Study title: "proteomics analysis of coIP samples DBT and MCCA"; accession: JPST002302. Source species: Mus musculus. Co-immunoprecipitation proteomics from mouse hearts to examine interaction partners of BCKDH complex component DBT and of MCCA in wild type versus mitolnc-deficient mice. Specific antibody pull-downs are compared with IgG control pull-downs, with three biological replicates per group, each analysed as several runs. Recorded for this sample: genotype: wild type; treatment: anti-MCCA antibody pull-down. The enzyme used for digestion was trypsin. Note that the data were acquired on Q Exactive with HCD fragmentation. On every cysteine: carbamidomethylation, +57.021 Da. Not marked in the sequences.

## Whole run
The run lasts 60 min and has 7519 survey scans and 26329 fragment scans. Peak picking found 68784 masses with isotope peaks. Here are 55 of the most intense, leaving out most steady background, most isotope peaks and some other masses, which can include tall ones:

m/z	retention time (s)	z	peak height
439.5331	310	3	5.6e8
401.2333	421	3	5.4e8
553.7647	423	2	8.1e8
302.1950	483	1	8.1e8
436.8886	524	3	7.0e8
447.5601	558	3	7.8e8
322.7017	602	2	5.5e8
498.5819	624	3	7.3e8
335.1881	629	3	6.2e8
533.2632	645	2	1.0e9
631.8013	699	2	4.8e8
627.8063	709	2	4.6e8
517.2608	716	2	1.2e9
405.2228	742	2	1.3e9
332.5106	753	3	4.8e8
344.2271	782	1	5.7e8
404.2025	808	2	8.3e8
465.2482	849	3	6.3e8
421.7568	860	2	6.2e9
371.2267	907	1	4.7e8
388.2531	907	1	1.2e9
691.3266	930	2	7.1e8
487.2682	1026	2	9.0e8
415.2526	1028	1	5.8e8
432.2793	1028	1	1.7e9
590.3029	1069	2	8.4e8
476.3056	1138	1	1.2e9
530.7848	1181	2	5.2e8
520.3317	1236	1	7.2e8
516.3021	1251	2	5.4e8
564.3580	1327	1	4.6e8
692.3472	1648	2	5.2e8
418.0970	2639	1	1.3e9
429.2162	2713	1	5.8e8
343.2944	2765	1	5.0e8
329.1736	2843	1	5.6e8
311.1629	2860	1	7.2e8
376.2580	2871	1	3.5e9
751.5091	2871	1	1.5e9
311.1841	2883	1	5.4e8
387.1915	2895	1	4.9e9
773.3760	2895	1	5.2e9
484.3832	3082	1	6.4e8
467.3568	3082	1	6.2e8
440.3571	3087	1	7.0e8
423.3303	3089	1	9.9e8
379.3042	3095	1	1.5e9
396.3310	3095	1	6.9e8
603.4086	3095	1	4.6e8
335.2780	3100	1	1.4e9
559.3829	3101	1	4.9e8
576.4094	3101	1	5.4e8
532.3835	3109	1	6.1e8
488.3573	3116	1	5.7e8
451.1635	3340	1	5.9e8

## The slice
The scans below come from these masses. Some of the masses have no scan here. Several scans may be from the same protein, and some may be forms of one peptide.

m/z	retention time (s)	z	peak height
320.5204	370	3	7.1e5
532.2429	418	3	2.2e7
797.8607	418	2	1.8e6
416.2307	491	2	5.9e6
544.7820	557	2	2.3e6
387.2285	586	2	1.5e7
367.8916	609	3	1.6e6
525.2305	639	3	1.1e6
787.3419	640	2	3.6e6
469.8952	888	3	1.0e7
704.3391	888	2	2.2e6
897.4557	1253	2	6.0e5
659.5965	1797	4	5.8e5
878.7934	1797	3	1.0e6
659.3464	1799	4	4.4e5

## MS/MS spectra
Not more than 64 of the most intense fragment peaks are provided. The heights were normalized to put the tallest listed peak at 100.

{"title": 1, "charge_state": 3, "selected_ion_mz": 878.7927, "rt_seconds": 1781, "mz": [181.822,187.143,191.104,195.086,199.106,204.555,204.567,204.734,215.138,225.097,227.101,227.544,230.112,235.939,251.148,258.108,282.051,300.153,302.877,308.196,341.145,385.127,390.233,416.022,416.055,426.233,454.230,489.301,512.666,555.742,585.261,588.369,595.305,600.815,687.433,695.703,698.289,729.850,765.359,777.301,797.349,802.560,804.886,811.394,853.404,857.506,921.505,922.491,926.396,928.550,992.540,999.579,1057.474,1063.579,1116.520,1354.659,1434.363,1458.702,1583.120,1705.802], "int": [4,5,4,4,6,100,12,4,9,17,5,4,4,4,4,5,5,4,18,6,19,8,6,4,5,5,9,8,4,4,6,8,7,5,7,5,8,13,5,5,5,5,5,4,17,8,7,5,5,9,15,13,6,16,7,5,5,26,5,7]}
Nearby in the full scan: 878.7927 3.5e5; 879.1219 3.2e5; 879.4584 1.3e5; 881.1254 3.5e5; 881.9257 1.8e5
Ions assigned: 1458.70 -> b12 | 1063.58 -> y11 | 992.54 -> y10 | 999.58 -> y11-64 | 729.85 -> b12^2 | 215.14 -> b2 | 454.23 -> b4-18 | 857.51 -> y9-64 | 588.37 -> y6 | 489.30 -> y5 | 921.51 -> y9 | 687.43 -> y7 | 390.23 -> y4 | 187.14 -> a2 | 600.82 -> b10^2 | 230.11 -> internal-AAS
Peptide: ITQETIRQETEEIAASM[+15.9949]VVVATAK (prob. 90%)
Protein: Titin (Ttn, A2ASS6)

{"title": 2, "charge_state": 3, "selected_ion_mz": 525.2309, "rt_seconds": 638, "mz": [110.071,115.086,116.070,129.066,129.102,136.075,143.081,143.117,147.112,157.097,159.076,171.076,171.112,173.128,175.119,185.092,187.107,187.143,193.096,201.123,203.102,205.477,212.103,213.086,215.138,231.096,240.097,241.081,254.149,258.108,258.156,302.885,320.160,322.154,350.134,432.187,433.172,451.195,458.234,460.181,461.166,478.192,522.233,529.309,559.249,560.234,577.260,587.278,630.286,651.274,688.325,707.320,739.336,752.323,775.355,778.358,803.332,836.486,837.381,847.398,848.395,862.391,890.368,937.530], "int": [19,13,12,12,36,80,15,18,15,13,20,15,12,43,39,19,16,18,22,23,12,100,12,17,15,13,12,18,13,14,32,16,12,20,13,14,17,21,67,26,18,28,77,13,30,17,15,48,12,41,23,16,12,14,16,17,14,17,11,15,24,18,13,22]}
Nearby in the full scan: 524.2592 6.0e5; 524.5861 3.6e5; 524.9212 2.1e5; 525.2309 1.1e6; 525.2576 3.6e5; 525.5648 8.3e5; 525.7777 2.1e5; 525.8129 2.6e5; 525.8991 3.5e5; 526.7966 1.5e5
Ions assigned: 136.08 -> immonium Y | 522.23 -> y4 | 458.23 -> y4-64 | 587.28 -> y5-64 | 651.27 -> y5 | 175.12 -> y1 | 258.16 -> y2-64 | 559.25 -> b5-18 | 478.19 -> b4 | 460.18 -> b4-18 | 688.33 -> y6-64 | 451.20 -> y3 | 322.15 -> y2 | 862.39 -> y8-64 | 241.08 -> b2-17 | 461.17 -> b4-17 | 560.23 -> b5-17 | 775.36 -> y7-64 | 577.26 -> b5 | 752.32 -> y6 | 258.11 -> b2 | 350.13 -> internal-EGY | 240.10 -> b2-18 | 630.29 -> y11^2 | 320.16 -> internal-GYV
Peptide: QEGYVASSTEAEM[+15.9949]R (prob. 99%)
Protein: Titin (Ttn, A2ASS6)

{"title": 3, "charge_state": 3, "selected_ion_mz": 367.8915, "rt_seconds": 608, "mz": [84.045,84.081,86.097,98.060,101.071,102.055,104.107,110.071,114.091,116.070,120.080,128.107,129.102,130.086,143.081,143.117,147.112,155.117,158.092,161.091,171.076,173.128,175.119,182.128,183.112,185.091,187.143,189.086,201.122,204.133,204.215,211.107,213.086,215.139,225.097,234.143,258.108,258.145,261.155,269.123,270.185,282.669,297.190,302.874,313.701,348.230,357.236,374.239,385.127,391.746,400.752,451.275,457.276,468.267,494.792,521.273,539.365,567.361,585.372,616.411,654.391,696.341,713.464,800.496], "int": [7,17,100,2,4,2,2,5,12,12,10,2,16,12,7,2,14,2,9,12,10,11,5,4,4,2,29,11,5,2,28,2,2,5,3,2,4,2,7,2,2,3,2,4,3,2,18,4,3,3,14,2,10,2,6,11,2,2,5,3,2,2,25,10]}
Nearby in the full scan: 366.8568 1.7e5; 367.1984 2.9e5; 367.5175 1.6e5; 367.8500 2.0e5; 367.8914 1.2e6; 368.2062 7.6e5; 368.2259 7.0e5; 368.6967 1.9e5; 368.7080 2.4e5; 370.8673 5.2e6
Ions assigned: 86.10 -> immonium L/I | 713.46 -> y6 | 357.24 -> y6^2 | 84.08 -> immonium K-17 | 129.10 -> y1-18 | 147.11 -> y1 | 400.75 -> y7^2 | 130.09 -> y1-17 | 161.09 -> internal-ST-28 | 173.13 -> a2 | 189.09 -> internal-ST | 800.50 -> y7 | 171.08 -> internal-ST-18 | 494.79 -> y9^2 | 201.12 -> b2 | 183.11 -> b2-18 | 391.75 -> y7-18^2 | 616.41 -> y5 | 567.36 -> internal-PIR[+14.0157]SV | 348.23 -> y6-18^2 | 451.28 -> y8^2 | 185.09 -> internal-SP
Peptide: ISTSPIR[+14.0157]SVK (prob. 85%)
Protein: Titin (Ttn, A2ASS6)

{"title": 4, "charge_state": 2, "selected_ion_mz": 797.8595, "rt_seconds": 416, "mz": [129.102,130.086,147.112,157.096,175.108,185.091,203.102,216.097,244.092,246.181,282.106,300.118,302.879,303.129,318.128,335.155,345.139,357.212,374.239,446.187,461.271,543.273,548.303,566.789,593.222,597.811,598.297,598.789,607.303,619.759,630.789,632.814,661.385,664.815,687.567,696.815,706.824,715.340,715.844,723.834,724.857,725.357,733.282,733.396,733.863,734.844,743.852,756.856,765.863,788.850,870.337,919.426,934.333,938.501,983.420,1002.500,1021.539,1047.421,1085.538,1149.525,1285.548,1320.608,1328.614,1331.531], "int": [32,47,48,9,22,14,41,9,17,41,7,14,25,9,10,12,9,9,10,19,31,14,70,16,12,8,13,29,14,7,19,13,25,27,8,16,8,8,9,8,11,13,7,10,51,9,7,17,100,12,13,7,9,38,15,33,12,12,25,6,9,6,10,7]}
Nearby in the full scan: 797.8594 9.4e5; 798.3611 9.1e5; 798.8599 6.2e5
Ions assigned: 765.86 -> p-64^2 | 548.30 -> y5 | 147.11 -> y1 | 130.09 -> y1-17 | 203.10 -> b2 | 246.18 -> y2 | 938.50 -> y9-64 | 1002.50 -> y9 | 129.10 -> y1-18 | 461.27 -> y4 | 664.82 -> y12-64^2 | 661.39 -> y6 | 1085.54 -> y10-64 | 175.11 -> a2 | 630.79 -> y11-17^2 | 446.19 -> b4 | 244.09 -> internal-DQ | 696.82 -> y12^2 | 983.42 -> b9-64 | 185.09 -> b2-18 | 300.12 -> b3-18 | 870.34 -> b8-64 | 788.85 -> p-18^2 | 593.22 -> b5 | 1047.42 -> b9 | 318.13 -> b3 | 374.24 -> y3 | 216.10 -> internal-SQ | 1285.55 -> b12-64 | 934.33 -> b8 | 345.14 -> internal-TDQ | 357.21 -> y3-17 | 303.13 -> internal-SSQ | 1331.53 -> b12-18 | 733.28 -> b7-64
Peptide: TTDQM[+15.9949]GM[+15.9949]HISSQVK (prob. 99%)
Protein: Titin (Ttn, A2ASS6)

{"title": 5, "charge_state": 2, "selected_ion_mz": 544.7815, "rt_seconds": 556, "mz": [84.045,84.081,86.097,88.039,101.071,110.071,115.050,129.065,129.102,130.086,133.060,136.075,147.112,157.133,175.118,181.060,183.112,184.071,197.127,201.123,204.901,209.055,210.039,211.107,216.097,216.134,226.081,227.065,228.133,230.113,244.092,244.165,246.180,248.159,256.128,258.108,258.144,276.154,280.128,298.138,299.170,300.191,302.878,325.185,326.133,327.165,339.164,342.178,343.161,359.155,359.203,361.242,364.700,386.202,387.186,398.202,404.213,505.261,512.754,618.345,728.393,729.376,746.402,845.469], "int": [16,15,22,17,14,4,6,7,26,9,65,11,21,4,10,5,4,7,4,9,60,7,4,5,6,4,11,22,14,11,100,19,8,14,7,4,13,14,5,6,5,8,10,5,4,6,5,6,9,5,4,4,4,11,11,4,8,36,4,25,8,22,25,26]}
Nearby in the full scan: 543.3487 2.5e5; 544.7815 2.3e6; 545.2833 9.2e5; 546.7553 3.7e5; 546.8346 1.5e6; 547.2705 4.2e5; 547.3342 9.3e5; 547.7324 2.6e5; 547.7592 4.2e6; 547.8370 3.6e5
Ions assigned: 244.09 -> b2 | 505.26 -> y4 | 129.10 -> y1-18 | 845.47 -> y7 | 618.35 -> y5 | 746.40 -> y6 | 227.07 -> b2-17 | 86.10 -> immonium L/I | 729.38 -> y6-17 | 147.11 -> y1 | 88.04 -> a1 | 84.05 -> immonium E-18 | 84.08 -> immonium K-17 | 276.15 -> y2 | 228.13 -> internal-QV | 101.07 -> immonium Q | 258.14 -> y2-18 | 230.11 -> internal-TQ | 226.08 -> b2-18 | 387.19 -> y3-17 | 386.20 -> y3-18 | 130.09 -> y1-17 | 343.16 -> b3 | 728.39 -> y6-18 | 404.21 -> y3 | 216.10 -> a2 | 359.16 -> internal-TQE | 326.13 -> b3-17 | 364.70 -> y6-18^2 | 258.11 -> internal-QE
Peptide: DQVQITQEK (prob. 99%)
Protein: Titin (Ttn, A2ASS6)

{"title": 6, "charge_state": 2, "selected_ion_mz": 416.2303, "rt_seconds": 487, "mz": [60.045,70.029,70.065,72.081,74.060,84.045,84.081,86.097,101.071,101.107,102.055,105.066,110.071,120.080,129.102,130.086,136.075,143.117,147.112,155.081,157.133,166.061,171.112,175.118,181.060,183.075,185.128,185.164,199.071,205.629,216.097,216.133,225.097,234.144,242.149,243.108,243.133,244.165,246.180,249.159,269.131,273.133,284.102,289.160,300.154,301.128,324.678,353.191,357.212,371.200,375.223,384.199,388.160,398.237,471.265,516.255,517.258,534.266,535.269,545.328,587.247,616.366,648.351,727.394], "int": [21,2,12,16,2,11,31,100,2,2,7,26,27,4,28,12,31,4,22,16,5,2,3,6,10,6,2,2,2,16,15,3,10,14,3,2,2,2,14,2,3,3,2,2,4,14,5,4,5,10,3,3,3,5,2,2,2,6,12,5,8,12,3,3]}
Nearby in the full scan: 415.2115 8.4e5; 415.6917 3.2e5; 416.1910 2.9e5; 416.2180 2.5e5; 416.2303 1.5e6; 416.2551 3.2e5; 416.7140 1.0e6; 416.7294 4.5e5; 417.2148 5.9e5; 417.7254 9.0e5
Ions assigned: 86.10 -> immonium L/I | 84.08 -> immonium K-17 | 129.10 -> y1-18 | 147.11 -> y1 | 60.05 -> a1 | 72.08 -> immonium V | 216.10 -> b2 | 246.18 -> y2 | 616.37 -> y6 | 130.09 -> y1-17 | 84.05 -> immonium E-18 | 102.06 -> immonium E | 545.33 -> y5 | 357.21 -> y3-18 | 300.15 -> internal-GIE | 375.22 -> y3 | 242.15 -> internal-AGI | 727.39 -> y7-17 | 199.07 -> b2-17 | 101.11 -> immonium K | 101.07 -> immonium Q
Peptide: SQAGIEVK (prob. 99%)
Protein: Titin (Ttn, A2ASS6)

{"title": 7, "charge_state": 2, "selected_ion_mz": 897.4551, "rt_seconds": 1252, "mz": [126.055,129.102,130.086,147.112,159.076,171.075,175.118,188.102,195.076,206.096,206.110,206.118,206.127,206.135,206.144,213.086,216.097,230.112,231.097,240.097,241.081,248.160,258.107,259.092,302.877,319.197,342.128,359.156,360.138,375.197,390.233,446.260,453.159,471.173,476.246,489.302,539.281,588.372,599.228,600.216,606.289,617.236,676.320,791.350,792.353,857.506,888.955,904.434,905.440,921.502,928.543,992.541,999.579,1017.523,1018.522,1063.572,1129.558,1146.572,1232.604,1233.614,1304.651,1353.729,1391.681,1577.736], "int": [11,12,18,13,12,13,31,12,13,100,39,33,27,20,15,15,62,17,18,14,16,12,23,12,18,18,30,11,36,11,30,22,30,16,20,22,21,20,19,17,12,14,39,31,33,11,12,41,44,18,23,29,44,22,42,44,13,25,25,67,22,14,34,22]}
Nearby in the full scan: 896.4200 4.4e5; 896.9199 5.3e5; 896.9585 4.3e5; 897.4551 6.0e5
Ions assigned: 999.58 -> y11-64 | 1063.57 -> y11 | 360.14 -> internal-ETE | 342.13 -> b3-17 | 390.23 -> y4 | 992.54 -> y10 | 258.11 -> b2 | 928.54 -> y10-64 | 489.30 -> y5 | 588.37 -> y6 | 599.23 -> b5-18 | 319.20 -> y3 | 130.09 -> y1-17 | 921.50 -> y9 | 230.11 -> a2 | 600.22 -> b5-17 | 241.08 -> b2-17 | 471.17 -> b4-17 | 617.24 -> b5 | 240.10 -> b2-18 | 147.11 -> y1 | 129.10 -> y1-18 | 359.16 -> b3 | 857.51 -> y9-64
Peptide: QETEEIAASM[+15.9949]VVVATAK isolated at M+1 (prob. 98%)
Protein: Titin (Ttn, A2ASS6)

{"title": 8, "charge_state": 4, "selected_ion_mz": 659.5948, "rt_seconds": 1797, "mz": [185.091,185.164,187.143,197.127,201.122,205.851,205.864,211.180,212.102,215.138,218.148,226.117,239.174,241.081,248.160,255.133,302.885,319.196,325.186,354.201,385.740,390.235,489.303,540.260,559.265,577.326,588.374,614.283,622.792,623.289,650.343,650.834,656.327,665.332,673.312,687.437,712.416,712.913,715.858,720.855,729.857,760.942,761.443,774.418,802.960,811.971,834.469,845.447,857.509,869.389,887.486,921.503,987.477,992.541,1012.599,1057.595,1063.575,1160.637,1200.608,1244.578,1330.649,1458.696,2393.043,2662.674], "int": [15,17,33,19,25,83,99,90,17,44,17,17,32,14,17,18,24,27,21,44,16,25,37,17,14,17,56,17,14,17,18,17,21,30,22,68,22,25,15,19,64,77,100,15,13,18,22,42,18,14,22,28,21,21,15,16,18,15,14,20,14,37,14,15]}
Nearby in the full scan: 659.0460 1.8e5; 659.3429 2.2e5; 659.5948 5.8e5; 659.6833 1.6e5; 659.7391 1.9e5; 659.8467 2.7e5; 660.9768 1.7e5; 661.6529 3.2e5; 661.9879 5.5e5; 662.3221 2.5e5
Ions assigned: 687.44 -> y7 | 729.86 -> b12^2 | 588.37 -> y6 | 215.14 -> b2 | 489.30 -> y5 | 1458.70 -> b12 | 187.14 -> a2 | 665.33 -> b11^2 | 921.50 -> y9 | 319.20 -> y3 | 390.24 -> y4 | 201.12 -> y2-17 | 834.47 -> y8 | 656.33 -> b11-18^2 | 325.19 -> b3-18 | 992.54 -> y10 | 720.86 -> b12-18^2 | 197.13 -> b2-18 | 650.34 -> y18^3 | 1063.58 -> y11 | 857.51 -> y9-64 | 218.15 -> y2 | 1200.61 -> b10
Peptide: ITQETIRQETEEIAASM[+15.9949]VVVATAK isolated at M+1 (prob. 99%)
Protein: Titin (Ttn, A2ASS6)

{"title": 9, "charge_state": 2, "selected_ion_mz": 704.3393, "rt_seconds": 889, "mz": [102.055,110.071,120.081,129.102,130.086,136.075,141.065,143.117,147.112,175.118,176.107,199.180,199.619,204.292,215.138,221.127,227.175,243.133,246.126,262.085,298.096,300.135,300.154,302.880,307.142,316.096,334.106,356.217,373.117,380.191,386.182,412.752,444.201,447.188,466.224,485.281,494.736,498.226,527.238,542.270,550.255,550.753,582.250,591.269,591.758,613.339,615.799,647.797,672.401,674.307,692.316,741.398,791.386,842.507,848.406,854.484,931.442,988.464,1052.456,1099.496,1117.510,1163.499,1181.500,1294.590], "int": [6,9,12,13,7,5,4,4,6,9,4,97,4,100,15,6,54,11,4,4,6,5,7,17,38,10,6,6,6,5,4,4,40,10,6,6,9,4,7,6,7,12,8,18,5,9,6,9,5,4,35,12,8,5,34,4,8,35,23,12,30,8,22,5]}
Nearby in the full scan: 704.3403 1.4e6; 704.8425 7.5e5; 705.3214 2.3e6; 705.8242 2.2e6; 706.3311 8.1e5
Ions assigned: 199.18 -> a2 | 227.18 -> b2 | 444.20 -> y3 | 307.14 -> y2 | 988.46 -> y9-64 | 692.32 -> y5 | 848.41 -> y7 | 1117.51 -> y10-64 | 1052.46 -> y9 | 1181.50 -> y10 | 591.27 -> y4 | 215.14 -> internal-LE-28 | 129.10 -> y1-18 | 120.08 -> immonium F | 243.13 -> internal-LE | 447.19 -> internal-LEGM[+15.9949] | 316.10 -> internal-EGM[+15.9949]-18 | 647.80 -> y11^2 | 110.07 -> immonium H | 791.39 -> y6 | 582.25 -> y10-18^2 | 931.44 -> y8-64 | 1163.50 -> y10-18 | 300.15 -> internal-LEG | 130.09 -> y1-17 | 298.10 -> internal-HC | 102.06 -> immonium E | 356.22 -> b3 | 334.11 -> internal-EGM[+15.9949] | 615.80 -> y11-64^2 | 466.22 -> y8-64^2 | 147.11 -> y1 | 1294.59 -> y11 | 386.18 -> internal-TFH | 262.09 -> internal-GM[+15.9949]G | 498.23 -> y8^2 | 674.31 -> y5-18
Peptide: ILEGM[+15.9949]GVTFHCK (prob. 99%)
Protein: Titin (Ttn, A2ASS6)

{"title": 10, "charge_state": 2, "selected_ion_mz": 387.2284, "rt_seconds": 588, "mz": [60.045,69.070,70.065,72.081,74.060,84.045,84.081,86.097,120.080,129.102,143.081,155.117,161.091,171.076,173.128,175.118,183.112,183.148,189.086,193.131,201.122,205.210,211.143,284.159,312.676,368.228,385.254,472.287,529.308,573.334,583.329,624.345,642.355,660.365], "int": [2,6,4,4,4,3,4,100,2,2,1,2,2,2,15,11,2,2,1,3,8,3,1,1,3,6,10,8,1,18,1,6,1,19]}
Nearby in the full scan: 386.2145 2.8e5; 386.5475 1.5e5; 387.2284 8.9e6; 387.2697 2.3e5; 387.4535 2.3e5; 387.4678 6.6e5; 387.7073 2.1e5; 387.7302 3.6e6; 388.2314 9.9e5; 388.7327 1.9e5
Compared with scan 3, the neutral mass is about 328.21 Da lighter. Recurring here: scan 3's b2. Shifted by that mass: scan 3's y6 to 385.25 (y3 here), y7 to 472.29 (y4 here).
Ions assigned: 86.10 -> immonium L/I | 660.37 -> y6 | 573.33 -> y5 | 173.13 -> a2 | 175.12 -> y1 | 385.25 -> y3 | 472.29 -> y4 | 201.12 -> b2 | 368.23 -> y3-17 | 74.06 -> immonium T | 70.07 -> immonium P | 171.08 -> internal-ST-18 | 183.11 -> b2-18 | 60.05 -> immonium S | 183.15 -> internal-PI-28 | 161.09 -> internal-ST-28 | 211.14 -> internal-PI | 189.09 -> internal-ST | 642.36 -> y6-18 | 284.16 -> b3-18
Peptide: ISTSPIR (prob. 98%)
Protein: Titin (Ttn, A2ASS6)

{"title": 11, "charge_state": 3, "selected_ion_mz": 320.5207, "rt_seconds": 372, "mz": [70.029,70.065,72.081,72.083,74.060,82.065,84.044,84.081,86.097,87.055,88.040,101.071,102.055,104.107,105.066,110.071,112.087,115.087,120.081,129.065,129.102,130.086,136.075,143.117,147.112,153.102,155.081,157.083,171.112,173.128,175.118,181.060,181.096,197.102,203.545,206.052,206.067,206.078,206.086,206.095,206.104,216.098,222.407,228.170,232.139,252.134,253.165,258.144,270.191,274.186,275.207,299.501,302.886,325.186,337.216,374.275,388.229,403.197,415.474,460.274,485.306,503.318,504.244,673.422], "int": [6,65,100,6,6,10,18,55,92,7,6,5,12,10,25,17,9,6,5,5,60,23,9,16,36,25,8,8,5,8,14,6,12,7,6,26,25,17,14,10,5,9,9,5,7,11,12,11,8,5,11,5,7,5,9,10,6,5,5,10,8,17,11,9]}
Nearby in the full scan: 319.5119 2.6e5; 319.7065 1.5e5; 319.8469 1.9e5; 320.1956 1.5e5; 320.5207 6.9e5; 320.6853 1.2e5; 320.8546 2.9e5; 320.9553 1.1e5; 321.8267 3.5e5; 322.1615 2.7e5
Relative to scan 6, this peptide measures about 128.09 Da heavier. Shared peaks include scan 6's b2 and y1. Shifted by that mass: scan 6's y2 to 374.28 (y3 here), y3 to 503.32 (y4 here), y5 to 673.42 (y6 here).
Ions assigned: 72.08 -> immonium V | 86.10 -> immonium L/I | 129.10 -> y1-18 | 84.08 -> immonium K-17 | 147.11 -> y1 | 130.09 -> y1-17 | 84.04 -> immonium E-18 | 503.32 -> y4 | 102.06 -> immonium E | 275.21 -> y2 | 374.28 -> y3 | 673.42 -> y6 | 337.22 -> y6^2 | 216.10 -> b2 | 485.31 -> y4-18 | 74.06 -> y1^2 | 101.07 -> immonium Q
Peptide: SQAGIEVKK (prob. 99%)
Protein: Titin (Ttn, A2ASS6)

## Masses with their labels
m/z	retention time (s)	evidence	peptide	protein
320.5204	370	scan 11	SQAGIEVKK	Ttn
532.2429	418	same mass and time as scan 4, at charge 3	TTDQM[+15.9949]GM[+15.9949]HISSQVK	Ttn
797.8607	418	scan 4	TTDQM[+15.9949]GM[+15.9949]HISSQVK	Ttn
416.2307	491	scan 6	SQAGIEVK	Ttn
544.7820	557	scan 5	DQVQITQEK	Ttn
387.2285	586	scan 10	ISTSPIR	Ttn
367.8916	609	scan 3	ISTSPIR[+14.0157]SVK	Ttn
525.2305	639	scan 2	QEGYVASSTEAEM[+15.9949]R	Ttn
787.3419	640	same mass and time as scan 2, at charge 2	QEGYVASSTEAEM[+15.9949]R	Ttn
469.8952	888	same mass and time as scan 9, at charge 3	ILEGM[+15.9949]GVTFHCK	Ttn
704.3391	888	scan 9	ILEGM[+15.9949]GVTFHCK	Ttn
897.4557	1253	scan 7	QETEEIAASM[+15.9949]VVVATAK isolated at M+1	Ttn
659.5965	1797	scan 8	ITQETIRQETEEIAASM[+15.9949]VVVATAK isolated at M+1	Ttn
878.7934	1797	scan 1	ITQETIRQETEEIAASM[+15.9949]VVVATAK	Ttn
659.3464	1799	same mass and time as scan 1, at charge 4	ITQETIRQETEEIAASM[+15.9949]VVVATAK	Ttn

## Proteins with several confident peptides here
- Scans 1, 2, 3, 4, 5, 6, 7, 8, 9, 10 and 11: 10 peptides of Titin (Ttn, A2ASS6). These scans cover residues 312-321, 346-359, 551-574, 639-647, 780-793, 895-903 and 1304-1315 of its 35213 residues.